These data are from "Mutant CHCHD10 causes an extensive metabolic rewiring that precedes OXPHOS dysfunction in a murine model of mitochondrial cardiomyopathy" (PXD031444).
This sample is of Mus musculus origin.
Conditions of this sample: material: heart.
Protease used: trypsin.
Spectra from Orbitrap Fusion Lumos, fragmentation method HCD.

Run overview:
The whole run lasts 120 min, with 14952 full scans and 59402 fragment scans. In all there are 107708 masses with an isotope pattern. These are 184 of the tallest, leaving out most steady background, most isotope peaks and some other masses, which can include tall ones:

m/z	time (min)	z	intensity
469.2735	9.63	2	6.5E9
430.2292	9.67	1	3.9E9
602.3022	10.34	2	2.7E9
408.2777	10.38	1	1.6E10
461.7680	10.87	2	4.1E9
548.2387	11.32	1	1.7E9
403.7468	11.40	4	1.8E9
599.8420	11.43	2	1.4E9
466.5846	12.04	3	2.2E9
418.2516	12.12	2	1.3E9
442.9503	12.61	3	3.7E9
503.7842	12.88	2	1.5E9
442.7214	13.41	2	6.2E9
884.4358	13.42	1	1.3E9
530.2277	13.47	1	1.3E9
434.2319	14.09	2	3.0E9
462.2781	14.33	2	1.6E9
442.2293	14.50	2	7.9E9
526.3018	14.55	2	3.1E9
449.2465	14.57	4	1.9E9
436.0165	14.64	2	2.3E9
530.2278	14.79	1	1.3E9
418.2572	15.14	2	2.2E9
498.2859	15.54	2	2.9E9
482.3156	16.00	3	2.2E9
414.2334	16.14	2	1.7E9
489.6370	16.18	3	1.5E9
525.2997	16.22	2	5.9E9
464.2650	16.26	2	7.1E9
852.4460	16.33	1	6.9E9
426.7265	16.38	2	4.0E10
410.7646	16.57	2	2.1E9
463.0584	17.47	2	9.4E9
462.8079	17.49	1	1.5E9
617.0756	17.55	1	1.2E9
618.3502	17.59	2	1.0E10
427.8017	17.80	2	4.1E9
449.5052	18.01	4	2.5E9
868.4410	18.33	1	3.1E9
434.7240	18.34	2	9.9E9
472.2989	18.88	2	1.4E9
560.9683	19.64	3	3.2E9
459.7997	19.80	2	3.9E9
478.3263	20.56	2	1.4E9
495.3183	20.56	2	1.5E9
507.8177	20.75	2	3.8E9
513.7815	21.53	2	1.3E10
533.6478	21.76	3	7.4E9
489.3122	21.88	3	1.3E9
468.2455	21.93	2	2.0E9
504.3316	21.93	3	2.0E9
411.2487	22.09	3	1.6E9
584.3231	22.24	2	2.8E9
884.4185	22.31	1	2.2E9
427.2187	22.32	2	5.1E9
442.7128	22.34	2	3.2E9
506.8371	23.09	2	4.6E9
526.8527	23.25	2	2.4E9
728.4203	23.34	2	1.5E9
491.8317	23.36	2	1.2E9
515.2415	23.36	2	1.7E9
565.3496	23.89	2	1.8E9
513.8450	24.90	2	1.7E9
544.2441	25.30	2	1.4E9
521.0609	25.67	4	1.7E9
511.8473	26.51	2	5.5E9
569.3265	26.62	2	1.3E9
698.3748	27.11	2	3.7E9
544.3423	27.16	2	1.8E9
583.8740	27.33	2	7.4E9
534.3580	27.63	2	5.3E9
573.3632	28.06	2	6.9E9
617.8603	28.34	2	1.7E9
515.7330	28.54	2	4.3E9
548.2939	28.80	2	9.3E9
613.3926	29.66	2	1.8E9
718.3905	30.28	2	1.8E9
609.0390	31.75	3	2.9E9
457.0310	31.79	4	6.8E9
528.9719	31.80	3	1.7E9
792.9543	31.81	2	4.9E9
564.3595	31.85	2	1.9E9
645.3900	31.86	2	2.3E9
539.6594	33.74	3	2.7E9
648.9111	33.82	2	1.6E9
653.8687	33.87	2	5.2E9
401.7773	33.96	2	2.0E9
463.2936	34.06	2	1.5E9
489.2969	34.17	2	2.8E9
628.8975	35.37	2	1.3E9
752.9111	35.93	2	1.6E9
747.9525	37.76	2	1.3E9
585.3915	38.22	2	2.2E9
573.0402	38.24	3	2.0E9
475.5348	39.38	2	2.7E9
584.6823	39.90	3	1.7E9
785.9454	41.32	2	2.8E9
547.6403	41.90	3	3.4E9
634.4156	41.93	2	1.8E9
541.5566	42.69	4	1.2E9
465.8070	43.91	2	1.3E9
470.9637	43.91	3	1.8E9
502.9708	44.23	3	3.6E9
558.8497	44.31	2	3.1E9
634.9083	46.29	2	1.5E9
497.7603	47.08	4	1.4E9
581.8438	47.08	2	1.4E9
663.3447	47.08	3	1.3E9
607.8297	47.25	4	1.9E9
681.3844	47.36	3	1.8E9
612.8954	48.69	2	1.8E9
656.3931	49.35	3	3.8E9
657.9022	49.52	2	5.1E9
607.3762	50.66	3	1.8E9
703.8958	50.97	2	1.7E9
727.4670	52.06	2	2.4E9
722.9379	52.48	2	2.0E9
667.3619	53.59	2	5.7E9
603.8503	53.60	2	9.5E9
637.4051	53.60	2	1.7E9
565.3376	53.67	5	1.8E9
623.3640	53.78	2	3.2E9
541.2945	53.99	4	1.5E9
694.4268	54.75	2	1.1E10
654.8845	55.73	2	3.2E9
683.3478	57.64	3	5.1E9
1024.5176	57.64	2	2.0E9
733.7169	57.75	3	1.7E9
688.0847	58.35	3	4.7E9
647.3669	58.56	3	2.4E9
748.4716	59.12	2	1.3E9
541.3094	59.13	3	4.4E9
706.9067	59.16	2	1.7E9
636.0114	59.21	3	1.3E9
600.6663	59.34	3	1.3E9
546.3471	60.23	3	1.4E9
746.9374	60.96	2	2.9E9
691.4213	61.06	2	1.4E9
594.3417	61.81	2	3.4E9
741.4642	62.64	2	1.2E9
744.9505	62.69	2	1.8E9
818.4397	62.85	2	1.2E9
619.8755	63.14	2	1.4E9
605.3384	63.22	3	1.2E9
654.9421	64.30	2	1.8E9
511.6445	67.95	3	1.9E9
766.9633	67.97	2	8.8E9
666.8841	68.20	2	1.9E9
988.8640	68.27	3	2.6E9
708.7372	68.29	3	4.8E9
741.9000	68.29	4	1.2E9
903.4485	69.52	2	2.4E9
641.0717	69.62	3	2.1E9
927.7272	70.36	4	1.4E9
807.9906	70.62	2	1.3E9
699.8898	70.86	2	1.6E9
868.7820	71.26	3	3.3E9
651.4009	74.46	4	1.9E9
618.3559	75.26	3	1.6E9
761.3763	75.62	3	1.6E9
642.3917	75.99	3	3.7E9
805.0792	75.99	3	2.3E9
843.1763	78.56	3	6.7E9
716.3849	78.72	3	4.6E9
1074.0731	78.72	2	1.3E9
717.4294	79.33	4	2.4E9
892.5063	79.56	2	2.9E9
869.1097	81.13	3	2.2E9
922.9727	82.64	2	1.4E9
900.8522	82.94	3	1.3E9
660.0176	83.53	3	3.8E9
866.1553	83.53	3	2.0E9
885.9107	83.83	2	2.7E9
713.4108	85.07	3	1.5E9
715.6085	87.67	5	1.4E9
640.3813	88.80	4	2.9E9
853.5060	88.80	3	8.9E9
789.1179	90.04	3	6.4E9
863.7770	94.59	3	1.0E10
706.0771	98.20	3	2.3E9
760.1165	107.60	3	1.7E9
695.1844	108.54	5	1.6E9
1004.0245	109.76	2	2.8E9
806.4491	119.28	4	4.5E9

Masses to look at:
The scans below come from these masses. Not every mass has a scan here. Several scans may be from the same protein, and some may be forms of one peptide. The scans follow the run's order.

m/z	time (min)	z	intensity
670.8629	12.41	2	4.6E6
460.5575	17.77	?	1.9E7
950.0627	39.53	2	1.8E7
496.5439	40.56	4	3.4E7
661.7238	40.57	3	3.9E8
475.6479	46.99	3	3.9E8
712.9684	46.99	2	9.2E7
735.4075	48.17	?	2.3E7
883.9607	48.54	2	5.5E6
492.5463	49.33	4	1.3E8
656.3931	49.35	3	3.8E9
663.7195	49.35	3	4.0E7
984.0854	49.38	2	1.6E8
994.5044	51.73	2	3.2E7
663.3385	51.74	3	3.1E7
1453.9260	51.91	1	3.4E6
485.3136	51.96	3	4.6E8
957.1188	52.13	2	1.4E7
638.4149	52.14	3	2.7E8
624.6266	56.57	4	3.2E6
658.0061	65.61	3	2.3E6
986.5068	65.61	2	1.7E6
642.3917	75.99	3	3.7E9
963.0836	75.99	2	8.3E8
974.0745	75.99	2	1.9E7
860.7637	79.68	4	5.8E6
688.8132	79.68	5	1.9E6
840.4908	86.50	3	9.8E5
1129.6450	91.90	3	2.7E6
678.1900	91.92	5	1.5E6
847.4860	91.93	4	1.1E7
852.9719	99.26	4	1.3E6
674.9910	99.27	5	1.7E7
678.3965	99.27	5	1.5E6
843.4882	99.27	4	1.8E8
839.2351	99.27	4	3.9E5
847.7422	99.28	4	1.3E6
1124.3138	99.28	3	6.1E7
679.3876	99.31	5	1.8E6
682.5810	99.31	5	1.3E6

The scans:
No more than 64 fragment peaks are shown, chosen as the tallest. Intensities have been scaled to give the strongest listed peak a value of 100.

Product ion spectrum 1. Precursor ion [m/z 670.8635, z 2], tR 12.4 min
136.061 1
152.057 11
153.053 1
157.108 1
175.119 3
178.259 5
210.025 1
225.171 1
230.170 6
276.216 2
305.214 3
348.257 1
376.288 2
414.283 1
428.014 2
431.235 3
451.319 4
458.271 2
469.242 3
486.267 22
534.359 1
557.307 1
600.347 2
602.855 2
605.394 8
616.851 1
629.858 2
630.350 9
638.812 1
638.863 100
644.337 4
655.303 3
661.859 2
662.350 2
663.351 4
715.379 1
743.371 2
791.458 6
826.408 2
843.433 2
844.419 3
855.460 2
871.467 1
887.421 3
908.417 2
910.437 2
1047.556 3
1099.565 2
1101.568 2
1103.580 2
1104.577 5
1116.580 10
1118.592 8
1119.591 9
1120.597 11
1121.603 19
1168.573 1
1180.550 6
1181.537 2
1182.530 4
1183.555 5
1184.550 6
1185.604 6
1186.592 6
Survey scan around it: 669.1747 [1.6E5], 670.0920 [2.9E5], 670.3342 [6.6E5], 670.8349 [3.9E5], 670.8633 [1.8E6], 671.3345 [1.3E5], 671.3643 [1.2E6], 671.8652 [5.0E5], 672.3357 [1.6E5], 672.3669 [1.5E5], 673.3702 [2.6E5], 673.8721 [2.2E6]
Marked peaks: 451.319 [y1+ +K[+304.2071]] | 855.460 [y5+] | 486.267 [b4+] | 557.307 [b5+ +A] | 743.371 [b7+ +DA] | 534.359 [y2-CH4SO+] | 605.394 [y3-CH4SO+] | 791.458 [y5-CH4SO+] | 469.242 [b4-NH3+] | 655.303 [b6-NH3+] | 826.408 [b8-CH4SO+] | 458.271 [a4+] | 715.379 [a7+] | 638.863 [precursor-CH4SO++] | 661.859 [precursor-H2O++] | 662.350 [precursor-NH3++] | 305.214 [tag ion]
Matches:
1. RLTDADAM[+15.9949]K[+304.2071] (tentative)

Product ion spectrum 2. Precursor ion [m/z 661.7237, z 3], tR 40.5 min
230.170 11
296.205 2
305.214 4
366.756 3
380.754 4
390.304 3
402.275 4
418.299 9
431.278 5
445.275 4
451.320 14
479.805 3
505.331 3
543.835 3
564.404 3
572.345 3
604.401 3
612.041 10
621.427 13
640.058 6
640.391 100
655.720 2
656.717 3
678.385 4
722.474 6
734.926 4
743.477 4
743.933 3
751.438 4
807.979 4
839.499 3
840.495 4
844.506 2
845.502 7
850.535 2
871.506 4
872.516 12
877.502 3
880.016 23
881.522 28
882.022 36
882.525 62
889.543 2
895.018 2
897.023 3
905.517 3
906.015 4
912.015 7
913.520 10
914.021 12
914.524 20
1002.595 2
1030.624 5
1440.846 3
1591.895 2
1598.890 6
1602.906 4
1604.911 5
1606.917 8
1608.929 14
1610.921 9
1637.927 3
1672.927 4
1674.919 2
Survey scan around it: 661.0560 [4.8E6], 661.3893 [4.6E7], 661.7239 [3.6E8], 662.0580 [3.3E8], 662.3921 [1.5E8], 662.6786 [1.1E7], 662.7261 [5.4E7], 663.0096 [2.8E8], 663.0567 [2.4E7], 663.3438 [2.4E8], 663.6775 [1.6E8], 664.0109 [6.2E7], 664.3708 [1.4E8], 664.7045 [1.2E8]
Marked peaks: 451.320 [y1+ +K[+304.2071]] | 564.404 [y2+ +I] | 621.427 [y3+ +G] | 722.474 [y4+ +T] | 850.535 [y5+ +Q] | 418.299 [b1+ +[+304.2071]-I] | 505.331 [b2+ +S] | 604.401 [b3+ +V] | 380.754 [b4++ +R] | 889.543 [b5+ +E] | 445.275 [b5++] | 1030.624 [y7-CH4SO+] | 743.477 [b4-NH3+] | 872.516 [b5-NH3+] | 390.304 [a1+] | 640.391 [precursor-CH4SO+++] | 655.720 [precursor-H2O+++] | 305.214 [tag ion]
Matches:
1. [+304.2071]-ISVREPM[+15.9949]QTGIK[+304.2071] (firm)

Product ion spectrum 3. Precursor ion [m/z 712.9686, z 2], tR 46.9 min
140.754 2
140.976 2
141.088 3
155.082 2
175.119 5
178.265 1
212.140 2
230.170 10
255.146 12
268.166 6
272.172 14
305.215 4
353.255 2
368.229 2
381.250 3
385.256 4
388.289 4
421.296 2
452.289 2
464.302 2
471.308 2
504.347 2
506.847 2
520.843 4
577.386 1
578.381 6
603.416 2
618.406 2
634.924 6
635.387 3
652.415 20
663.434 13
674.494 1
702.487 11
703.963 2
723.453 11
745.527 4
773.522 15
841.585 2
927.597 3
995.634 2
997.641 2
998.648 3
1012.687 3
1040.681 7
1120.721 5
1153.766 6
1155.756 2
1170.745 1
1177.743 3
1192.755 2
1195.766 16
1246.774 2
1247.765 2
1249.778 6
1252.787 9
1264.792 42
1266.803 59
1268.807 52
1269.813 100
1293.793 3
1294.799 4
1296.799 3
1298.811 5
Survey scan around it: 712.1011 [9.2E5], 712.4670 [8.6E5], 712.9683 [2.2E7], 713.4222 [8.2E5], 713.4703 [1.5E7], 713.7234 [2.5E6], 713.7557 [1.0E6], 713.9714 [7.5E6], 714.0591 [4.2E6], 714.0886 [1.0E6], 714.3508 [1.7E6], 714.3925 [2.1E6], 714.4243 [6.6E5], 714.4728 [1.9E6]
Marked peaks: 175.119 [y1+ +R] | 272.172 [y2+ +P] | 385.256 [y3+ +I] | 652.415 [y6+ +PGI] | 723.453 [y7+ +A] | 1155.756 [y8+ +K[+304.2071]] | 578.381 [y8++] | 634.924 [y9++ +L] | 663.434 [y10++ +G] | 702.487 [b4+] | 773.522 [b5+ +A] | 927.597 [b7+ +PG] | 464.302 [b7++] | 1040.681 [b8+ +I] | 520.843 [b8++] | 1153.766 [b9+ +I] | 577.386 [b9++] | 255.146 [y2-NH3+] | 368.229 [y3-NH3+] | 635.387 [y6-NH3+] | 674.494 [a4+] | 745.527 [a5+] | 1012.687 [a8+] | 703.963 [precursor-H2O++] | 268.166 [internal PGI] | 381.250 [internal PGII] | 603.416 [internal GLK[+304.2071]] | 305.215 [tag ion]
Matches:
1. VGLK[+304.2071]APGIIPR (firm)

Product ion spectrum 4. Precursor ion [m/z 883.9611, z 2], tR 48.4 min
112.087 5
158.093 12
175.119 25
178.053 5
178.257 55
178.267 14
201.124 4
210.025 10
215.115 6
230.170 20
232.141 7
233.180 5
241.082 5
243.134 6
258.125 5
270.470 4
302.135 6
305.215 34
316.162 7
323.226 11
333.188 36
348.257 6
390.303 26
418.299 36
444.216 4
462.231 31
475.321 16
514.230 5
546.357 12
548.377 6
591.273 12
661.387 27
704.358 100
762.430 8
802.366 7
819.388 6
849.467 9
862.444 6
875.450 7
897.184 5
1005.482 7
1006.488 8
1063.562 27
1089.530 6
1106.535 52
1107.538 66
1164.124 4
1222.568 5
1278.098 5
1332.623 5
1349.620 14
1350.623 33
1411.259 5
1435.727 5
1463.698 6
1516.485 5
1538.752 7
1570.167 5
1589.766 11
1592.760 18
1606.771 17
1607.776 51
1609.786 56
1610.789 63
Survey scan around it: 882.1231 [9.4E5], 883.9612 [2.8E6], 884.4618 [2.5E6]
Marked peaks: 175.119 [y1+ +R] | 232.141 [y2+ +G] | 333.188 [y3+ +T] | 462.231 [y4+ +E] | 591.273 [y5+ +E] | 704.358 [y6+ +L] | 819.388 [y7+ +D] | 1005.482 [y9+ +SV] | 1106.535 [y10+ +T] | 1349.620 [y13+ +GAD] | 418.299 [b1+ +[+304.2071]-L] | 475.321 [b2+ +G] | 546.357 [b3+ +A] | 661.387 [b4+ +D] | 762.430 [b5+ +T] | 849.467 [b6+ +S] | 1063.562 [b8+ +VD] | 158.093 [y1-NH3+] | 215.115 [y2-NH3+] | 316.162 [y3-NH3+] | 444.216 [y4-H2O+] | 802.366 [y7-NH3+] | 390.303 [a1+] | 875.450 [precursor-NH3++] | 243.134 [internal LE] | 302.135 [internal SVD] | 112.087 [immonium R-NH3] | 305.215 [tag ion] | 1006.488 [y9+ isotope] | 1107.538 [y10+ isotope]
Matches:
1. [+304.2071]-LGADTSVDLEETGR (firm)

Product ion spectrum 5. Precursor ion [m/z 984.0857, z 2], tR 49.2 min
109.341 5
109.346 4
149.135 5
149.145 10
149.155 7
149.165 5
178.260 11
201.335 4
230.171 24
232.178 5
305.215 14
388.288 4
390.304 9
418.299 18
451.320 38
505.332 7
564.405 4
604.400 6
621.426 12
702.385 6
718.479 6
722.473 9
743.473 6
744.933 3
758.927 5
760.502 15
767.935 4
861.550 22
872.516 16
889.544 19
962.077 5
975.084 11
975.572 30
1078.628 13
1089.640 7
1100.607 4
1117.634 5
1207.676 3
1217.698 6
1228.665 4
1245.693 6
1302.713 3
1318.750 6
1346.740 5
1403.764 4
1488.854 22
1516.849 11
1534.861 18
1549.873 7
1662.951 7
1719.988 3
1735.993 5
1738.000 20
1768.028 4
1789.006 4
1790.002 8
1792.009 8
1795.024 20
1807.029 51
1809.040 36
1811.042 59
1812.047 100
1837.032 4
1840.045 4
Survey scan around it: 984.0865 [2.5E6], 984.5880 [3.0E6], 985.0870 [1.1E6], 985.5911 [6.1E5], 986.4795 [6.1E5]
Relative to scan 2, this peptide measures about 15.99 Da lighter. Recurring here: scan 2's b1+, b2+, b3+, b5+, y1+, y2+, y3+ and y4+.
Marked peaks: 451.320 [y1+ +K[+304.2071]] | 564.405 [y2+ +I] | 621.426 [y3+ +G] | 722.473 [y4+ +T] | 1078.628 [y7+ +PMQ] | 1207.676 [y8+ +E] | 1549.873 [y11+ +SVR] | 418.299 [b1+ +[+304.2071]-I] | 505.332 [b2+ +S] | 604.400 [b3+ +V] | 760.502 [b4+ +R] | 889.544 [b5+ +E] | 1117.634 [b7+ +PM] | 1245.693 [b8+ +Q] | 1346.740 [b9+ +T] | 1403.764 [b10+ +G] | 702.385 [b10++] | 1516.849 [b11+ +I] | 758.927 [b11++] | 743.473 [b4-NH3+] | 872.516 [b5-NH3+] | 1100.607 [b7-NH3+] | 1228.665 [b8-NH3+] | 390.304 [a1+] | 861.550 [a5+] | 1089.640 [a7+] | 1217.698 [a8+] | 1318.750 [a9+] | 1488.854 [a11+] | 975.084 [precursor-H2O++] | 975.572 [precursor-NH3++] | 305.215 [tag ion]
Matches:
1. [+304.2071]-ISVREPMQTGIK[+304.2071] (firm)

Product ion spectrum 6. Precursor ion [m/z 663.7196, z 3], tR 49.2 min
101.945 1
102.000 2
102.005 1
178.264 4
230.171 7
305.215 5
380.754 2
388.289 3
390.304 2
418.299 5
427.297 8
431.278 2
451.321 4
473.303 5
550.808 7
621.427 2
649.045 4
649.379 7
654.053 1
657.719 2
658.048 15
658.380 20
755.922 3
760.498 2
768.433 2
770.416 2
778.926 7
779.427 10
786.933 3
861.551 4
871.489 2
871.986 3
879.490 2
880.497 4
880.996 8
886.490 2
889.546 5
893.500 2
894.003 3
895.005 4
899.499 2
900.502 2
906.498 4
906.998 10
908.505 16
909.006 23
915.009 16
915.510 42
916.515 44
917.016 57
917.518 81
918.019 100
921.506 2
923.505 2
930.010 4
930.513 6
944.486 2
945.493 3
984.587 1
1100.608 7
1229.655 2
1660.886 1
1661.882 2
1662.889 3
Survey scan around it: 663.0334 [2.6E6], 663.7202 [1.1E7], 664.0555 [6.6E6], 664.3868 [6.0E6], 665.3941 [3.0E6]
Marked peaks: nothing assigned
Matches: no peptide assigned

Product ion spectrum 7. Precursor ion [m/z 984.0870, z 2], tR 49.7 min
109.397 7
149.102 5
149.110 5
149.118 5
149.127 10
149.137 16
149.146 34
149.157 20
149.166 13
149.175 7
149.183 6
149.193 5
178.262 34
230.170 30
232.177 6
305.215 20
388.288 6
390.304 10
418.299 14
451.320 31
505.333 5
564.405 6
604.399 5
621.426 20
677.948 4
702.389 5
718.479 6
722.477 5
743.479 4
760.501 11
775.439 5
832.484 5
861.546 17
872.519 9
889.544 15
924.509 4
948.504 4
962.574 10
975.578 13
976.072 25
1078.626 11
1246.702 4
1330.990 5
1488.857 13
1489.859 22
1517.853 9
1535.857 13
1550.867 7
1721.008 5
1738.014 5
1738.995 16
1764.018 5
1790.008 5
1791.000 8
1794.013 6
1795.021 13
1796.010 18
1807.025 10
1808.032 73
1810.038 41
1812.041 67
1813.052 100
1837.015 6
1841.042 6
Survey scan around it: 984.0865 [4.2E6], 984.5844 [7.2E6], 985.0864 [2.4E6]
Same precursor as scan 5. The peaks in common include that scan's b4+, b5+, b10++, y1+, y2+, y3+, y4+ and y7+.
Marked peaks: 451.320 [y1+ +K[+304.2071]] | 564.405 [y2+ +I] | 621.426 [y3+ +G] | 722.477 [y4+ +T] | 1078.626 [y7+ +PMQ] | 775.439 [y11++] | 418.299 [b1+ +[+304.2071]-I] | 505.333 [b2+ +S] | 604.399 [b3+ +V] | 760.501 [b4+ +R] | 889.544 [b5+ +E] | 702.389 [b10++] | 743.479 [b4-NH3+] | 872.519 [b5-NH3+] | 390.304 [a1+] | 861.546 [a5+] | 975.578 [precursor-NH3++] | 305.215 [tag ion] | 976.072 [precursor-NH3++ isotope]
Matches:
1. [+304.2071]-ISVREPMQTGIK[+304.2071] (firm)

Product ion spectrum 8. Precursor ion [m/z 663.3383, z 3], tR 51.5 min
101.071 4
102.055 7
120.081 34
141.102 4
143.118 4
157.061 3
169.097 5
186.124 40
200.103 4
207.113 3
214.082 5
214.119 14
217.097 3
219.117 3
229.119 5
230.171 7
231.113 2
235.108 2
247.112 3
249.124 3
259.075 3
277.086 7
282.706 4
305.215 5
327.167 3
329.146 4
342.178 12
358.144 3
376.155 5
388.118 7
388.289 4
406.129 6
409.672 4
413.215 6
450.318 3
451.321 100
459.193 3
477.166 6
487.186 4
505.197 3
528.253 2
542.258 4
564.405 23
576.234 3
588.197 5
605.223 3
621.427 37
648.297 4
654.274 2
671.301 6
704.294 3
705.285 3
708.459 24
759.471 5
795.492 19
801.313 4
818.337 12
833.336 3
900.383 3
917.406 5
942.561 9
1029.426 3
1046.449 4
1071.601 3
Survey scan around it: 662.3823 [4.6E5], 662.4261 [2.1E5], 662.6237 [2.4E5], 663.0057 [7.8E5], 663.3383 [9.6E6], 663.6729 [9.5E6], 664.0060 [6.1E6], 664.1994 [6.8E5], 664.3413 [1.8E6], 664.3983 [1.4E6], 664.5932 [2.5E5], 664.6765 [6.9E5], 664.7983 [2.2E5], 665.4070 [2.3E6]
Marked peaks: 451.321 [y1+ +K[+304.2071]] | 564.405 [y2+ +L] | 282.706 [y2++] | 621.427 [y3+ +G] | 708.459 [y4+ +S] | 795.492 [y5+ +S] | 942.561 [y6+ +F] | 1071.601 [y7+ +E] | 214.119 [b2+ +NV] | 342.178 [b3+ +Q] | 413.215 [b4+ +A] | 542.258 [b5+ +E] | 671.301 [b6+ +E] | 818.337 [b7+ +M[+15.9949]] | 917.406 [b8+ +V] | 1046.449 [b9+ +E] | 654.274 [b6-NH3+] | 801.313 [b7-NH3+] | 900.383 [b8-NH3+] | 1029.426 [b9-NH3+] | 186.124 [a2+] | 200.103 [internal QA] | 207.113 [internal FS-CO] | 217.097 [internal FS-H2O] | 219.117 [internal M[+15.9949]V-CO] | 229.119 [internal VE] | 235.108 [internal FS] | 247.112 [internal M[+15.9949]V] | 259.075 [internal EM[+15.9949]-H2O] | 277.086 [internal EM[+15.9949]] | 329.146 [internal QAE] | 358.144 [internal EM[+15.9949]V-H2O] | 376.155 [internal EM[+15.9949]V] | 388.118 [internal EEM[+15.9949]-H2O] | 406.129 [internal EEM[+15.9949]] | 477.166 [internal AEEM[+15.9949]] | 505.197 [internal EEM[+15.9949]V] | 101.071 [immonium Q] | 102.055 [immonium E] | 120.081 [immonium F] | 305.215 [tag ion]
Matches:
1. NVQAEEM[+15.9949]VEFSSGLK[+304.2071] (firm)

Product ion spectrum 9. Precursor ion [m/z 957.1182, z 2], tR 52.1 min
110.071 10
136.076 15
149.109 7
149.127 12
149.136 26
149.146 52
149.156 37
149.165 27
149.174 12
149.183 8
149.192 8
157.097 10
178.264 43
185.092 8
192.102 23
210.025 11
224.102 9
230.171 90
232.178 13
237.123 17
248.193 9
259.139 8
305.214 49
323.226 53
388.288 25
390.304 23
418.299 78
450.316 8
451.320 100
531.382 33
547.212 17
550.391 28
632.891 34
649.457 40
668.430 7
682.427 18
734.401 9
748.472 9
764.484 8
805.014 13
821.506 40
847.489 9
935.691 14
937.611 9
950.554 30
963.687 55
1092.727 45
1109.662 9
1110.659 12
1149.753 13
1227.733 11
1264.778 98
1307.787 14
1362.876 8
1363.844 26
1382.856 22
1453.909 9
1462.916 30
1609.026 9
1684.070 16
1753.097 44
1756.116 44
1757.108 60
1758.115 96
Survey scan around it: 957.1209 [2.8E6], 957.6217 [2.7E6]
Marked peaks: 451.320 [y1+ +K[+304.2071]] | 550.391 [y2+ +V] | 649.457 [y3+ +V] | 764.484 [y4+ +D] | 821.506 [y5+ +G] | 950.554 [y6+ +E] | 1382.856 [y7+ +K[+304.2071]] | 748.472 [y8++ +I] | 418.299 [b1+ +[+304.2071]-L] | 531.382 [b2+ +I] | 963.687 [b3+ +K[+304.2071]] | 1092.727 [b4+ +E] | 1149.753 [b5+ +G] | 1264.778 [b6+ +D] | 632.891 [b6++] | 1363.844 [b7+ +V] | 682.427 [b7++] | 1462.916 [b8+ +V] | 390.304 [a1+] | 935.691 [a3+] | 734.401 [internal K[+304.2071]EGD] | 305.214 [tag ion]
Matches:
1. [+304.2071]-LIK[+304.2071]EGDVVK[+304.2071] (firm)

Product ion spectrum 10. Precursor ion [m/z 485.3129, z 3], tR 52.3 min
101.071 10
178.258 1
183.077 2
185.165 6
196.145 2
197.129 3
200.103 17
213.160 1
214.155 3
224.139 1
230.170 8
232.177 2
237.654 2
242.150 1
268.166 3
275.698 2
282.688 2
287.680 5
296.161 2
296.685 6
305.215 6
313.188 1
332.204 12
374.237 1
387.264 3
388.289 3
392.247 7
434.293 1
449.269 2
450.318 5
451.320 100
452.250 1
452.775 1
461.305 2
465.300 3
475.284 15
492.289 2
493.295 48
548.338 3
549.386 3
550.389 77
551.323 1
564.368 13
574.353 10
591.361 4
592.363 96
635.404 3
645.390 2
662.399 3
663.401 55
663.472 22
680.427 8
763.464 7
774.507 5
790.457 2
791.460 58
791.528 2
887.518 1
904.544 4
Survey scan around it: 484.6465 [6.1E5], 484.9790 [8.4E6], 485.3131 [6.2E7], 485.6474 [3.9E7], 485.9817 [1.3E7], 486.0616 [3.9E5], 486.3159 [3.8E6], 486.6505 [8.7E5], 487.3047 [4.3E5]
Marked peaks: 451.320 [y1+ +K[+304.2071]] | 550.389 [y2+ +V] | 275.698 [y2++] | 663.472 [y3+ +L] | 791.528 [y4+ +Q] | 392.247 [b1+ +[+304.2071]-S] | 493.295 [b2+ +T] | 592.363 [b3+ +V] | 663.401 [b4+ +A] | 791.460 [b5+ +Q] | 904.544 [b6+ +L] | 434.293 [y1-NH3+] | 774.507 [y4-NH3+] | 475.284 [b2-H2O+] | 574.353 [b3-H2O+] | 645.390 [b4-H2O+] | 887.518 [b6-NH3+] | 465.300 [a2+] | 564.368 [a3+] | 635.404 [a4+] | 763.464 [a5+] | 185.165 [internal LV-CO] | 200.103 [internal AQ] | 213.160 [internal LV] | 214.155 [internal QL-CO] | 242.150 [internal QL] | 313.188 [internal AQL] | 101.071 [immonium Q] | 305.215 [tag ion]
Matches:
1. [+304.2071]-STVAQLVK[+304.2071] (firm)

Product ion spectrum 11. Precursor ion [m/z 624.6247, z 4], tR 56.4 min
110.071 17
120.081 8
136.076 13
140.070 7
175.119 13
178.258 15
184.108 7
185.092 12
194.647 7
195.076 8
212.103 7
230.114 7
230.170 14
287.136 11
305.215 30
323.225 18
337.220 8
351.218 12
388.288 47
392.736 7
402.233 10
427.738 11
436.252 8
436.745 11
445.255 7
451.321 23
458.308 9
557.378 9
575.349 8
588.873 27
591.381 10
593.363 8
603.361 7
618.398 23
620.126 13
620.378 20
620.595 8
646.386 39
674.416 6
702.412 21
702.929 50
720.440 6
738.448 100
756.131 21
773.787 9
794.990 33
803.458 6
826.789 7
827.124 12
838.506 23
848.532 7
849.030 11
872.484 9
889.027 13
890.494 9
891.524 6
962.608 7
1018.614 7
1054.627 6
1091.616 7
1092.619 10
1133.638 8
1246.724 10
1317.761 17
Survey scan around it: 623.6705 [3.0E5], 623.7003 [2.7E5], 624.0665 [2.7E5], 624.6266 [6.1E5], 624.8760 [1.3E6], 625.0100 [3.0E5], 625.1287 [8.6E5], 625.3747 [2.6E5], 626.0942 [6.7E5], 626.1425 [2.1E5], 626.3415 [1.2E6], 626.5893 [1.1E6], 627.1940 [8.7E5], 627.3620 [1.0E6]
Marked peaks: 175.119 [y1+ +R] | 962.608 [y5+] | 588.873 [y7++ +TI] | 646.386 [y8++ +D] | 702.929 [y9++ +I] | 738.448 [y10++ +A] | 794.990 [y11++ +I] | 838.506 [y12++ +S] | 889.027 [y13++ +T] | 756.131 [y15+++ +GK[+304.2071]] | 230.114 [b2+ +QT] | 287.136 [b3+ +G] | 212.103 [b2-H2O+] | 702.412 [b4-NH3+] | 351.218 [b4-H2O++] | 803.458 [b5-NH3+] | 402.233 [b5-NH3++] | 890.494 [b6-NH3+] | 445.255 [b6-H2O++] | 620.126 [precursor-H2O++++] | 591.381 [internal TGK[+304.2071]] | 305.215 [tag ion] | 620.378 [precursor-H2O++++ isotope]
Matches:
1. QTGK[+304.2071]TSIAIDTIINQK[+304.2071]R (firm)

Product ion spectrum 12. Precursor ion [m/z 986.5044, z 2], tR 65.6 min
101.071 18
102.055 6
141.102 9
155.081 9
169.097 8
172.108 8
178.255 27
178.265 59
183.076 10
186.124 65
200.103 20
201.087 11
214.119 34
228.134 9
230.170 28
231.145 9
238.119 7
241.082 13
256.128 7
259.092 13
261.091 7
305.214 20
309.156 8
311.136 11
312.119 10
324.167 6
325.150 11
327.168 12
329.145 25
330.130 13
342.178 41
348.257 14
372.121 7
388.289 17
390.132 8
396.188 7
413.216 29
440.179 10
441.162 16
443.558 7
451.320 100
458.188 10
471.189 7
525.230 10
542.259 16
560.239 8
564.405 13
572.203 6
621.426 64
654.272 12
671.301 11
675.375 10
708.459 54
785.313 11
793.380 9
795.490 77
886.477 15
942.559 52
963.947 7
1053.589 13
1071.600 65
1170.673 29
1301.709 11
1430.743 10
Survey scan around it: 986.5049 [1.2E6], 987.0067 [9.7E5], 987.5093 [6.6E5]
Compared with scan 8, the neutral mass is about 16.00 Da lighter. Shared peaks include scan 8's b6+, y1+, y2+, y3+, y4+, y5+, y6+ and y7+.
Marked peaks: 451.320 [y1+ +K[+304.2071]] | 564.405 [y2+ +L] | 621.426 [y3+ +G] | 708.459 [y4+ +S] | 795.490 [y5+ +S] | 942.559 [y6+ +F] | 1071.600 [y7+ +E] | 1170.673 [y8+ +V] | 1301.709 [y9+ +M] | 1430.743 [y10+ +E] | 214.119 [b2+ +NV] | 342.178 [b3+ +Q] | 413.216 [b4+ +A] | 542.259 [b5+ +E] | 671.301 [b6+ +E] | 1053.589 [y7-H2O+] | 324.167 [b3-H2O+] | 325.150 [b3-NH3+] | 396.188 [b4-NH3+] | 525.230 [b5-NH3+] | 654.272 [b6-NH3+] | 785.313 [b7-NH3+] | 186.124 [a2+] | 172.108 [internal QA-CO] | 183.076 [internal AE-H2O] | 200.103 [internal QA] | 201.087 [internal AE] | 228.134 [internal VQ] | 241.082 [internal EE-H2O] | 259.092 [internal EE] | 261.091 [internal EM] | 311.136 [internal QAE-H2O] | 312.119 [internal AEE-H2O] | 329.145 [internal QAE] | 330.130 [internal AEE] | 372.121 [internal EEM-H2O] | 390.132 [internal EEM] | 458.188 [internal QAEE] | 101.071 [immonium Q] | 102.055 [immonium E] | 305.214 [tag ion]
Matches:
1. NVQAEEMVEFSSGLK[+304.2071] (firm)

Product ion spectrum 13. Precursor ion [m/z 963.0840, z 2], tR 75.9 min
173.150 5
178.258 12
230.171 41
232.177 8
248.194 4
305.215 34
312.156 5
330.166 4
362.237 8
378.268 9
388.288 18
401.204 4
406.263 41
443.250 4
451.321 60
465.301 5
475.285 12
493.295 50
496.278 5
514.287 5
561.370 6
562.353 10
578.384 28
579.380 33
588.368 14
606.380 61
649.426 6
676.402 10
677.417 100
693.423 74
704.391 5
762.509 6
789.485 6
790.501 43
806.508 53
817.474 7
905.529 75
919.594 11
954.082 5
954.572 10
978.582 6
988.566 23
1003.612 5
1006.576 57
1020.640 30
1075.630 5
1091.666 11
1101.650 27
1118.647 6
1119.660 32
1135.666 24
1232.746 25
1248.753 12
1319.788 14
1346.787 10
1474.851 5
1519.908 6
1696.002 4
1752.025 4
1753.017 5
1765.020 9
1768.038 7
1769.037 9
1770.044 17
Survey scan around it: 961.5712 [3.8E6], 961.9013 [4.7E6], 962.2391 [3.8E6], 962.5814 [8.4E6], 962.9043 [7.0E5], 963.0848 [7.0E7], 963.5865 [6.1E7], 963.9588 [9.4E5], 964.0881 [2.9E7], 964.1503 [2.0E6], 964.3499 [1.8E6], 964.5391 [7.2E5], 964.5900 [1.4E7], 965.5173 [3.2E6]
Marked peaks: 451.321 [y1+ +K[+304.2071]] | 579.380 [y2+ +Q] | 693.423 [y3+ +N] | 806.508 [y4+ +I] | 919.594 [y5+ +I] | 1020.640 [y6+ +T] | 1135.666 [y7+ +D] | 1248.753 [y8+ +I] | 1319.788 [y9+ +A] | 1519.908 [y11+ +SI] | 406.263 [b1+ +[+304.2071]-T] | 493.295 [b2+ +S] | 606.380 [b3+ +I] | 677.417 [b4+ +A] | 790.501 [b5+ +I] | 905.529 [b6+ +D] | 1006.576 [b7+ +T] | 1119.660 [b8+ +I] | 1232.746 [b9+ +I] | 1346.787 [b10+ +N] | 1474.851 [b11+ +Q] | 561.370 [y2-H2O+] | 562.353 [y2-NH3+] | 676.402 [y3-NH3+] | 789.485 [y4-NH3+] | 1003.612 [y6-NH3+] | 1118.647 [y7-NH3+] | 475.285 [b2-H2O+] | 588.368 [b3-H2O+] | 988.566 [b7-H2O+] | 1101.650 [b8-H2O+] | 378.268 [a1+] | 465.301 [a2+] | 578.384 [a3+] | 649.426 [a4+] | 762.509 [a5+] | 978.582 [a7+] | 1091.666 [a8+] | 954.082 [precursor-H2O++] | 954.572 [precursor-NH3++] | 312.156 [internal IDT-H2O] | 330.166 [internal IDT] | 401.204 [internal AIDT] | 443.250 [internal IDTI] | 305.215 [tag ion]
Matches:
1. [+304.2071]-TSIAIDTIINQK[+304.2071] (firm)

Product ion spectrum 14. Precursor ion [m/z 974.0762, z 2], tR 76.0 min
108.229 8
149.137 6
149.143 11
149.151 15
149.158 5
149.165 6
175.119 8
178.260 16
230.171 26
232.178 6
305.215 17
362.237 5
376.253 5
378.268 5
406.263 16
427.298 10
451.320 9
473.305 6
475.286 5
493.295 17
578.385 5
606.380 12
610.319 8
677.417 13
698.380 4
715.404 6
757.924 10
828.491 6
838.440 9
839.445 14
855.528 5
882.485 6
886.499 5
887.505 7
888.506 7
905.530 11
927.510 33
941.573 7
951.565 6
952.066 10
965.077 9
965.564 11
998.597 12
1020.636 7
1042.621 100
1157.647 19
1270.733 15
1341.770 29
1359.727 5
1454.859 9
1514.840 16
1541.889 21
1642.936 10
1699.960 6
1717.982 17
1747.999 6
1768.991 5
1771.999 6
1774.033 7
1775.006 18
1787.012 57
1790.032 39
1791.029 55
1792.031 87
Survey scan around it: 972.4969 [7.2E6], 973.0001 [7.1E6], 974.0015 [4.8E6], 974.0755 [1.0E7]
Marked peaks: nothing assigned
Matches: unknown

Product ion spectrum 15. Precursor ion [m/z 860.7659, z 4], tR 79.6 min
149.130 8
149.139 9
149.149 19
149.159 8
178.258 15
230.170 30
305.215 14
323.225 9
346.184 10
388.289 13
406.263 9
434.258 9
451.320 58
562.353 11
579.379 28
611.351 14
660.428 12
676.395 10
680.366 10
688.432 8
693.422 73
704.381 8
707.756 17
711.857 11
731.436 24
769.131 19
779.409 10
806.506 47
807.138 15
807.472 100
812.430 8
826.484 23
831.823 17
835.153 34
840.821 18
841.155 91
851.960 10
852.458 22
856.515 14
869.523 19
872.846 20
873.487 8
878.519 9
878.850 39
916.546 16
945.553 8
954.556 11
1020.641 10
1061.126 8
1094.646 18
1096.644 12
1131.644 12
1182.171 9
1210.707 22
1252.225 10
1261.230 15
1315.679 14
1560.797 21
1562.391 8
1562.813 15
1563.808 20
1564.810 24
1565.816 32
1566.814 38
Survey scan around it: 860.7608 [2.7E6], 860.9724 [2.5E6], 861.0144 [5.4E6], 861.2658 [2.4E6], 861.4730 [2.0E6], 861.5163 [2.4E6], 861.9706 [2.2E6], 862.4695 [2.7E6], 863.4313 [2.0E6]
Relative to scan 13, the neutral mass is about 1514.88 Da heavier. The peaks in common include that scan's y1+, y2+, y3+, y4+ and y6+.
Marked peaks: 451.320 [y1+ +K[+304.2071]] | 579.379 [y2+ +Q] | 693.422 [y3+ +N] | 806.506 [y4+ +I] | 1020.641 [y6+ +TI] | 434.258 [b1+ +[+304.2071]-E] | 660.428 [b3+ +LI] | 945.553 [b6+ +IGD] | 1061.126 [b14++] | 707.756 [b14+++] | 1096.644 [b15++ +A] | 731.436 [b15+++] | 769.131 [b16+++ +I] | 1210.707 [b17++ +D] | 807.472 [b17+++] | 1261.230 [b18++ +T] | 841.155 [b18+++] | 878.850 [b19+++ +I] | 916.546 [b20+++ +I] | 954.556 [b21+++ +N] | 562.353 [y2-NH3+] | 676.395 [y3-NH3+] | 1252.225 [b18-H2O++] | 406.263 [a1+] | 856.515 [precursor-NH3++++] | 305.215 [tag ion]
Matches:
1. [+304.2071]-ELIIGDRQTGK[+304.2071]TSIAIDTIINQK[+304.2071] (firm)

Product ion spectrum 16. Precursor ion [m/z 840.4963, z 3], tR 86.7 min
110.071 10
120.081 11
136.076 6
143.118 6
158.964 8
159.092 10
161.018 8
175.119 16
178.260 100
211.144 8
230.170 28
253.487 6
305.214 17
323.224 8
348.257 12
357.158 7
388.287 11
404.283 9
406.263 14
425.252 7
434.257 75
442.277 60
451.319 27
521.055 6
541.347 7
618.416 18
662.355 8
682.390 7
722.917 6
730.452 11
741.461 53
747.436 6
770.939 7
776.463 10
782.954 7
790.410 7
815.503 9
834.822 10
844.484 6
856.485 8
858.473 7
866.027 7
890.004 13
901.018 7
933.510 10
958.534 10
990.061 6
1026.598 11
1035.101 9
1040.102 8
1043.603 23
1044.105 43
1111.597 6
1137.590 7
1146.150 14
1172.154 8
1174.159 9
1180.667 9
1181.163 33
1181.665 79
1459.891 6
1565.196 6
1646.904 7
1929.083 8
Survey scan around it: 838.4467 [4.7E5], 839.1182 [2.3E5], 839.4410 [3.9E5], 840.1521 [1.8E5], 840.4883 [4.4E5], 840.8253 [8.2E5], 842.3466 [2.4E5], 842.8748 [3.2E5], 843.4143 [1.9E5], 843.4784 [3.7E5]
Marked peaks: 175.119 [y1+ +R] | 442.277 [y4+ +PIG] | 541.347 [y5+ +V] | 741.461 [y7+ +SL] | 856.485 [y8+ +D] | 1026.598 [y10+ +AV] | 1043.603 [y17++] | 434.257 [b1+ +[+304.2071]-E] | 662.355 [b3+ +PM] | 790.410 [b4+ +Q] | 747.436 [b8++] | 782.954 [b9++ +A] | 890.004 [b11++ +VD] | 933.510 [b12++ +S] | 990.061 [b13++ +L] | 425.252 [y4-NH3+] | 1035.101 [y17-NH3++] | 406.263 [a1+] | 357.158 [internal PMQ] | 305.214 [tag ion] | 1044.105 [y17++ isotope]
Matches:
1. [+304.2071]-EPMQTGIK[+304.2071]AVDSLVPIGR (tentative)
2. [+304.2071]-EPMQTGLK[+304.2071]AVDSLVPIGR (speculative)
The sequence fits with Ile and with Leu.

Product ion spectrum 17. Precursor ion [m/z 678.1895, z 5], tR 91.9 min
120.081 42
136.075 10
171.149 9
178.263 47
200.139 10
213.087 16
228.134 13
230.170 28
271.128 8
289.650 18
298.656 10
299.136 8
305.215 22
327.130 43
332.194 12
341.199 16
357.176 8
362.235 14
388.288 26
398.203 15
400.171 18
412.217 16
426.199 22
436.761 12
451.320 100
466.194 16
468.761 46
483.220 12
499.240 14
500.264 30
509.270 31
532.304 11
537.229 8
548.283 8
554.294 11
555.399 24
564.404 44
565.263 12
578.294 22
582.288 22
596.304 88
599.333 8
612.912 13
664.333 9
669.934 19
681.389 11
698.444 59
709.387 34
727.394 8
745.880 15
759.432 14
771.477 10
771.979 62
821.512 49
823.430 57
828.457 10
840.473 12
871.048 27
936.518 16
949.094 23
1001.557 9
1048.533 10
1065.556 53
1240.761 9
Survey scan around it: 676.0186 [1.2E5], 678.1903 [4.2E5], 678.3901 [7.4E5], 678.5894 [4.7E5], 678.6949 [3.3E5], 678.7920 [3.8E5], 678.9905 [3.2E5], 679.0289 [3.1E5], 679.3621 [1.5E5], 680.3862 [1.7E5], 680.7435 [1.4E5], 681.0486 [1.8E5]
Marked peaks: 451.320 [y1+ +K[+304.2071]] | 564.404 [y2+ +I] | 555.399 [y4++ +K[+304.2071]L] | 612.912 [y5++ +D] | 669.934 [y6++ +N] | 698.444 [y7++ +G] | 771.979 [y8++ +F] | 821.512 [y9++ +V] | 871.048 [y10++ +V] | 949.094 [y12++ +GV] | 362.235 [b1+ +[+304.2071]-G] | 509.270 [b2+ +M[+15.9949]] | 596.304 [b3+ +S] | 709.387 [b4+ +L] | 823.430 [b5+ +N] | 936.518 [b6+ +L] | 1065.556 [b7+ +E] | 532.304 [b3-CH4SO+] | 578.294 [b3-H2O+] | 759.432 [b5-CH4SO+] | 1001.557 [b7-CH4SO+] | 1048.533 [b7-NH3+] | 681.389 [a4+] | 200.139 [internal LN-CO] | 213.087 [internal PD] | 228.134 [internal LN] | 327.130 [internal PDN] | 357.176 [internal NLE] | 426.199 [internal PDNV] | 483.220 [internal PDNVG] | 582.288 [internal PDNVGV] | 120.081 [immonium F] | 305.215 [tag ion]
Matches:
1. [+304.2071]-GM[+15.9949]SLNLEPDNVGVVVFGNDK[+304.2071]LIK[+304.2071] (firm)

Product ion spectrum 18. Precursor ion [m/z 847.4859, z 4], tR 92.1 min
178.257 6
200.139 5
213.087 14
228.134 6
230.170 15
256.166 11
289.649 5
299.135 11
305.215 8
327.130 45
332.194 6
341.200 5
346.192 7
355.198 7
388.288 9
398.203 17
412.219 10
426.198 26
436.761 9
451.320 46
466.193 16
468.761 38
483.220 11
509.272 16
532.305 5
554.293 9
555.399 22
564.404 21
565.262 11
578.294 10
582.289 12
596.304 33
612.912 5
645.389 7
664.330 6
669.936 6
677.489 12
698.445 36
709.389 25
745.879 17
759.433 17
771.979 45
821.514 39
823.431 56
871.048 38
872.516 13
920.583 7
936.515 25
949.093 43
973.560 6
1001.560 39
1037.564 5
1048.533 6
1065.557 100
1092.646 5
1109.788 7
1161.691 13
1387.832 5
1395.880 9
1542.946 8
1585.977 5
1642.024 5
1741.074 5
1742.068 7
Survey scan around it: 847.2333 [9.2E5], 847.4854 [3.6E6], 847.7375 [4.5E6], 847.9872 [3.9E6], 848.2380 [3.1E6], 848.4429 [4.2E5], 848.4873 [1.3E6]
Same neutral mass as scan 17, in a different charge state and at about the same time. The peaks in common include that scan's y4++, y5++, y6++, y7++, y8++, y9++, y10++ and y12++.
Marked peaks: 451.320 [y1+ +K[+304.2071]] | 564.404 [y2+ +I] | 677.489 [y3+ +L] | 1109.788 [y4+ +K[+304.2071]] | 555.399 [y4++] | 612.912 [y5++ +D] | 669.936 [y6++ +N] | 1395.880 [y7+ +G] | 698.445 [y7++] | 1542.946 [y8+ +F] | 771.979 [y8++] | 1642.024 [y9+ +V] | 821.514 [y9++] | 1741.074 [y10+ +V] | 871.048 [y10++] | 920.583 [y11++ +V] | 949.093 [y12++ +G] | 1161.691 [y16++] | 509.272 [b2+ +[+304.2071]-GM[+15.9949]] | 596.304 [b3+ +S] | 709.389 [b4+ +L] | 823.431 [b5+ +N] | 936.515 [b6+ +L] | 1065.557 [b7+ +E] | 532.305 [b3-CH4SO+] | 578.294 [b3-H2O+] | 645.389 [b4-CH4SO+] | 759.433 [b5-CH4SO+] | 872.516 [b6-CH4SO+] | 1001.560 [b7-CH4SO+] | 1048.533 [b7-NH3+] | 1037.564 [a7+] | 200.139 [internal LN-CO] | 213.087 [internal PD] | 228.134 [internal LN] | 256.166 [internal VGV] | 327.130 [internal PDN] | 426.198 [internal PDNV] | 483.220 [internal PDNVG] | 582.289 [internal PDNVGV] | 305.215 [tag ion] | 1742.068 [y10+ isotope]
Matches:
1. [+304.2071]-GM[+15.9949]SLNLEPDNVGVVVFGNDK[+304.2071]LIK[+304.2071] (firm)

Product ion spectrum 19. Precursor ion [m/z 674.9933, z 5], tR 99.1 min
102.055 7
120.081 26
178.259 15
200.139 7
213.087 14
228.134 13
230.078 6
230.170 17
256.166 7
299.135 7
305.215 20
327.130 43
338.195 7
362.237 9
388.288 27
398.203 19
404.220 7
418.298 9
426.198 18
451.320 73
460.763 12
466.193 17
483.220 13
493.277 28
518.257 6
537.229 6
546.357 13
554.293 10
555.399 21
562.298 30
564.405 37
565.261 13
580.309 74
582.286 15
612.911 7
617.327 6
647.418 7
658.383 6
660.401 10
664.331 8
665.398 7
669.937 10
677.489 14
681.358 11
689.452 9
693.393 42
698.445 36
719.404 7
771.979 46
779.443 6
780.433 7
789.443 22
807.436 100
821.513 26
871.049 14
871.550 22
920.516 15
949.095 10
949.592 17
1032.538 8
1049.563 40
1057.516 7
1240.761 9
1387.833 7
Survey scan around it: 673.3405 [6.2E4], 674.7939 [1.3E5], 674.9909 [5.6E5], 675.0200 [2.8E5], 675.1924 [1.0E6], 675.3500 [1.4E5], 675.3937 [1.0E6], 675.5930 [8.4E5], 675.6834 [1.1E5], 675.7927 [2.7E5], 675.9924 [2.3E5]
Compared with scan 17, the neutral mass is about 15.98 Da lighter. Recurring here: that scan's y4++, y5++, y6++, y7++, y8++, y9++, y10++ and y12++. Moved by the same mass: that scan's b2+ to 493.277, b3+ to 580.309, b4+ to 693.393, b5+ to 807.436, b6+ to 920.516.
Marked peaks: 451.320 [y1+ +K[+304.2071]] | 564.405 [y2+ +I] | 677.489 [y3+ +L] | 555.399 [y4++ +K[+304.2071]] | 612.911 [y5++ +D] | 669.937 [y6++ +N] | 698.445 [y7++ +G] | 771.979 [y8++ +F] | 821.513 [y9++ +V] | 871.049 [y10++ +V] | 949.095 [y12++ +GV] | 362.237 [b1+ +[+304.2071]-G] | 493.277 [b2+ +M] | 580.309 [b3+ +S] | 693.393 [b4+ +L] | 807.436 [b5+ +N] | 920.516 [b6+ +L] | 1049.563 [b7+ +E] | 562.298 [b3-H2O+] | 1032.538 [b7-NH3+] | 665.398 [a4+] | 779.443 [a5+] | 200.139 [internal LN-CO] | 213.087 [internal PD] | 228.134 [internal LN] | 230.078 [internal DN] | 256.166 [internal VGV] | 327.130 [internal PDN] | 426.198 [internal PDNV] | 483.220 [internal PDNVG] | 582.286 [internal PDNVGV] | 719.404 [internal GNDK[+304.2071]] | 102.055 [immonium E] | 120.081 [immonium F] | 305.215 [tag ion] | 871.550 [y10++ isotope] | 949.592 [y12++ isotope]
Matches:
1. [+304.2071]-GMSLNLEPDNVGVVVFGNDK[+304.2071]LIK[+304.2071] (firm)
Another precursor seems to contribute: [+304.2071]-LQNEIEDLM[+15.9949]VDVER [z=3] - 518.257 [y4+] | 546.357 [b2+] | 617.327 [y5+] | 660.401 [b3+] | 789.443 [b4+]

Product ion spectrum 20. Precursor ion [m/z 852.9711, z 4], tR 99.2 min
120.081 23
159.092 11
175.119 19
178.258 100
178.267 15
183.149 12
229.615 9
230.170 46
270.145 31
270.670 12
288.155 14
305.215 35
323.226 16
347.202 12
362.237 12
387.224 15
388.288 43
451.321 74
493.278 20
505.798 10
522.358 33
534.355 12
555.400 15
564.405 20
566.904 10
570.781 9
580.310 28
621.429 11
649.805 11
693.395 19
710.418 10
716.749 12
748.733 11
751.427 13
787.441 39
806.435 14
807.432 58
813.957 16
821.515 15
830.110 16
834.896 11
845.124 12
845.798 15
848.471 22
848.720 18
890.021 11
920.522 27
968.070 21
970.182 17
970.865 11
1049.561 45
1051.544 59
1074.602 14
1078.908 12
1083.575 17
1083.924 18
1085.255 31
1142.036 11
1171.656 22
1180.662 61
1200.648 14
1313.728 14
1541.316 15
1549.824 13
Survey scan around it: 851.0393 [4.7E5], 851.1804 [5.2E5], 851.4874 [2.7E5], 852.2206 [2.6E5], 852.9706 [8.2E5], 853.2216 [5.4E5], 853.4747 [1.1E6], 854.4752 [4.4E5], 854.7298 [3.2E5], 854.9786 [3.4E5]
Relative to scan 19, the neutral mass is about 37.93 Da heavier. Recurring here: scan 19's b3+, b4+, b5+, b6+, b7+, y1+, y2+ and y4++. Shifted by that mass, divided by the ion's charge: that scan's y10++ to 890.021, y12++ to 968.070.
Marked peaks: 451.321 [y1+ +K[+304.2071]] | 564.405 [y2+ +I] | 555.400 [y4++ +K[+304.2071]L] | 890.021 [y10++] | 968.070 [y12++ +GV] | 716.749 [y14+++ +NV] | 1180.662 [y16++ +PD] | 787.441 [y16+++] | 362.237 [b1+ +[+304.2071]-G] | 493.278 [b2+ +M] | 580.310 [b3+ +S] | 693.395 [b4+ +L] | 807.432 [b5+ +N] | 920.522 [b6+ +L] | 1049.561 [b7+ +E] | 1171.656 [y16-H2O++] | 848.471 [precursor-H2O++++] | 848.720 [precursor-NH3++++] | 120.081 [immonium F] | 305.215 [tag ion]
Matches:
1. [+304.2071]-GMSLNLEPDNVGVVVFGNDK[+304.2071]LIK[+304.2071] + a calcium ion in place of two protons (+37.947 Da) (site open) (good)

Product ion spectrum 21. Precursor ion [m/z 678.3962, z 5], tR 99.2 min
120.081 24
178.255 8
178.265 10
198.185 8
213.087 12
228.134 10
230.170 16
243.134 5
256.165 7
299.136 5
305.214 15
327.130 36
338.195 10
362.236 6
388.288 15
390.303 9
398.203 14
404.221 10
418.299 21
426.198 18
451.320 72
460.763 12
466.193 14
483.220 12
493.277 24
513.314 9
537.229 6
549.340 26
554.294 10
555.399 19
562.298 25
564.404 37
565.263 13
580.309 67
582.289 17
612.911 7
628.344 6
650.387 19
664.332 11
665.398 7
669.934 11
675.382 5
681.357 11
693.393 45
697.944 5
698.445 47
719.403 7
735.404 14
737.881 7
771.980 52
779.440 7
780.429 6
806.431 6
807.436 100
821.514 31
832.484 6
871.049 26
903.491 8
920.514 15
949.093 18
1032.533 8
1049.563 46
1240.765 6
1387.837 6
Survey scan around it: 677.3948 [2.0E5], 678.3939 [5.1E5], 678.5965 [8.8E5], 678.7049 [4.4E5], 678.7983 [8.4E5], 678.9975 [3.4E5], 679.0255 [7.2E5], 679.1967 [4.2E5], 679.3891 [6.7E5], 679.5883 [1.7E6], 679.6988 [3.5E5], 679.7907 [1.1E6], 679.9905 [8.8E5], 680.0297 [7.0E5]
Marked peaks: 451.320 [y1+ +K[+304.2071]] | 564.404 [y2+ +I] | 555.399 [y4++ +K[+304.2071]L] | 612.911 [y5++ +D] | 669.934 [y6++ +N] | 698.445 [y7++ +G] | 771.980 [y8++ +F] | 821.514 [y9++ +V] | 871.049 [y10++ +V] | 949.093 [y12++ +GV] | 362.236 [b1+ +[+304.2071]-G] | 493.277 [b2+ +M] | 580.309 [b3+ +S] | 693.393 [b4+ +L] | 807.436 [b5+ +N] | 920.514 [b6+ +L] | 1049.563 [b7+ +E] | 562.298 [b3-H2O+] | 675.382 [b4-H2O+] | 903.491 [b6-NH3+] | 1032.533 [b7-NH3+] | 665.398 [a4+] | 779.440 [a5+] | 228.134 [internal LN] | 243.134 [internal LE] | 256.165 [internal VGV] | 719.403 [internal GNDK[+304.2071]] | 120.081 [immonium F] | 305.214 [tag ion]
Matches:
1. [+304.2071]-GMSLNLEP[+15.9949]DNVGVVVFGNDK[+304.2071]LIK[+304.2071] via the M+1 peak (good)

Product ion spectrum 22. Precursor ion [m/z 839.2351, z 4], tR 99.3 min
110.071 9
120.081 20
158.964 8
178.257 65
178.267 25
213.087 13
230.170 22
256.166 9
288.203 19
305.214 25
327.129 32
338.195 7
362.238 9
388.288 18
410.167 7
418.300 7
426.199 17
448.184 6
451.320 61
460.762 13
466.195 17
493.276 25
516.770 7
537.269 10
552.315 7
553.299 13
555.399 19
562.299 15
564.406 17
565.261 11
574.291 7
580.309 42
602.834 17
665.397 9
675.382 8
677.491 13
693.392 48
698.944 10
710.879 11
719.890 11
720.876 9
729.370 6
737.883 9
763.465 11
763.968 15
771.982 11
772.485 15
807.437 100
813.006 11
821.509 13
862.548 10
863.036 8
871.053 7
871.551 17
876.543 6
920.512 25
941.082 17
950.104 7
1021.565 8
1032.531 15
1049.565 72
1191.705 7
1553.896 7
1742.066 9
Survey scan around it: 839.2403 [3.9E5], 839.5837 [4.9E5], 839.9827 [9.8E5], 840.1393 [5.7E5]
Marked peaks: nothing assigned
Matches: unidentified

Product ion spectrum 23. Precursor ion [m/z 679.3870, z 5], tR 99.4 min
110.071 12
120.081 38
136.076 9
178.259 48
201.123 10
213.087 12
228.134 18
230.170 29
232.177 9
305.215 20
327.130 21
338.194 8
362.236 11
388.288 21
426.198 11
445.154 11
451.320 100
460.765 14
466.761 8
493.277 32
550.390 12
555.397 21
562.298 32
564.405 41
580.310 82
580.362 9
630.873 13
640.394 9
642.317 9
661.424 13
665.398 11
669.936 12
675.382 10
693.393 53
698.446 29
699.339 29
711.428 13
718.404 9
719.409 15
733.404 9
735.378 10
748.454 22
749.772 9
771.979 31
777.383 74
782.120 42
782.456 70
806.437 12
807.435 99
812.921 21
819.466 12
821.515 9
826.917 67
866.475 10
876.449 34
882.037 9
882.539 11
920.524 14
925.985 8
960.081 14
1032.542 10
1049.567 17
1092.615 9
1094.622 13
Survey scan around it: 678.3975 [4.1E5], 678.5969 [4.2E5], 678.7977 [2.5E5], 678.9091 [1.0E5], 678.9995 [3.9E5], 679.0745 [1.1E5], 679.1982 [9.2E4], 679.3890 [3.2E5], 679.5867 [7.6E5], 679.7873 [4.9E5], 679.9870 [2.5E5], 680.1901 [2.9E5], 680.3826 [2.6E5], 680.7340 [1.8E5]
Marked peaks: nothing assigned
Matches: unknown

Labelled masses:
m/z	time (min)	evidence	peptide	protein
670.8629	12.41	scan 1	RLTDADAM[+15.9949]K[+304.2071] (uncertain)	Atp5f1a, if the peptide is right
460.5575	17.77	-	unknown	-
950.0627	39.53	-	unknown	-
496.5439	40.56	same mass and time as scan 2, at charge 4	[+304.2071]-ISVREPM[+15.9949]QTGIK[+304.2071]	Atp5f1a
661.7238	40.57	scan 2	[+304.2071]-ISVREPM[+15.9949]QTGIK[+304.2071]	Atp5f1a
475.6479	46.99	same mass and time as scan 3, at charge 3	VGLK[+304.2071]APGIIPR	Atp5f1a
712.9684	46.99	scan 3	VGLK[+304.2071]APGIIPR	Atp5f1a
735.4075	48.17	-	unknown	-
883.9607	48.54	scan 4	[+304.2071]-LGADTSVDLEETGR	Atp5f1a
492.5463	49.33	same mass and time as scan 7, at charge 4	[+304.2071]-ISVREPMQTGIK[+304.2071]	Atp5f1a
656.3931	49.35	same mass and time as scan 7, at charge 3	[+304.2071]-ISVREPMQTGIK[+304.2071]	Atp5f1a
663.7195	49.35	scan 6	unknown	-
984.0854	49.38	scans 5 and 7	[+304.2071]-ISVREPMQTGIK[+304.2071]	Atp5f1a
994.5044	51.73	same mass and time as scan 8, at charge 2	NVQAEEM[+15.9949]VEFSSGLK[+304.2071]	Atp5f1a
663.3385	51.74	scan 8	NVQAEEM[+15.9949]VEFSSGLK[+304.2071]	Atp5f1a
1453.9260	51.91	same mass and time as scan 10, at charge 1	[+304.2071]-STVAQLVK[+304.2071]	Atp5f1a
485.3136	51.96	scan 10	[+304.2071]-STVAQLVK[+304.2071]	Atp5f1a
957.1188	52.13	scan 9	[+304.2071]-LIK[+304.2071]EGDVVK[+304.2071]	Atp5f1a
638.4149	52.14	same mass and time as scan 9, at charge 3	[+304.2071]-LIK[+304.2071]EGDVVK[+304.2071]	Atp5f1a
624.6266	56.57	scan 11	QTGK[+304.2071]TSIAIDTIINQK[+304.2071]R	Atp5f1a
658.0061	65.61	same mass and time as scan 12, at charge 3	NVQAEEMVEFSSGLK[+304.2071]	Atp5f1a
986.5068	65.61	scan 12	NVQAEEMVEFSSGLK[+304.2071]	Atp5f1a
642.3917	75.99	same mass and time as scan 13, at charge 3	[+304.2071]-TSIAIDTIINQK[+304.2071]	Atp5f1a
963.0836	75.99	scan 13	[+304.2071]-TSIAIDTIINQK[+304.2071]	Atp5f1a
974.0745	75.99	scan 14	unknown	-
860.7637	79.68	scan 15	[+304.2071]-ELIIGDRQTGK[+304.2071]TSIAIDTIINQK[+304.2071]	Atp5f1a
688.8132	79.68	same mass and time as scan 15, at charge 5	[+304.2071]-ELIIGDRQTGK[+304.2071]TSIAIDTIINQK[+304.2071]	Atp5f1a
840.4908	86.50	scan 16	[+304.2071]-EPMQTGIK[+304.2071]AVDSLVPIGR (I or L uncertain)	Atp5f1a
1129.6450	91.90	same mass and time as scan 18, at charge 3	[+304.2071]-GM[+15.9949]SLNLEPDNVGVVVFGNDK[+304.2071]LIK[+304.2071]	Atp5f1a
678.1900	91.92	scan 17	[+304.2071]-GM[+15.9949]SLNLEPDNVGVVVFGNDK[+304.2071]LIK[+304.2071]	Atp5f1a
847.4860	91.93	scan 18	[+304.2071]-GM[+15.9949]SLNLEPDNVGVVVFGNDK[+304.2071]LIK[+304.2071]	Atp5f1a
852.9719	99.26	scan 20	[+304.2071]-GMSLNLEPDNVGVVVFGNDK[+304.2071]LIK[+304.2071] with a calcium ion in place of two protons (+37.947 Da) (unlocalised)	Atp5f1a
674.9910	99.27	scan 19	[+304.2071]-GMSLNLEPDNVGVVVFGNDK[+304.2071]LIK[+304.2071]	Atp5f1a
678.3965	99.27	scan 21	[+304.2071]-GMSLNLEP[+15.9949]DNVGVVVFGNDK[+304.2071]LIK[+304.2071] via the M+1 peak	Atp5f1a
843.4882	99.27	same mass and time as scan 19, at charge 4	[+304.2071]-GMSLNLEPDNVGVVVFGNDK[+304.2071]LIK[+304.2071]	Atp5f1a
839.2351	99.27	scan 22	unknown	-
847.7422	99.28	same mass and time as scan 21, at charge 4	[+304.2071]-GMSLNLEP[+15.9949]DNVGVVVFGNDK[+304.2071]LIK[+304.2071] via the M+1 peak	Atp5f1a
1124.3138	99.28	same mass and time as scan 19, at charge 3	[+304.2071]-GMSLNLEPDNVGVVVFGNDK[+304.2071]LIK[+304.2071]	Atp5f1a
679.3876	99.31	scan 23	unknown	-
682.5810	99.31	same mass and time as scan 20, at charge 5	[+304.2071]-GMSLNLEPDNVGVVVFGNDK[+304.2071]LIK[+304.2071] plus a calcium ion in place of two protons (+37.947 Da), site not determined	Atp5f1a

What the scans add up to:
- Scans 2, 3, 4, 5, 7, 8, 9, 10, 11, 12, 13, 15, 16, 17, 18, 19, 20 and 21: 11 peptides of ATP synthase F(1) complex subunit alpha, mitochondrial (Atp5f1a, Q03265). These scans cover residues 60-73, 89-132, 172-204, 208-231 and 254-261 of its 553 residues. Scan 1 may belong here too.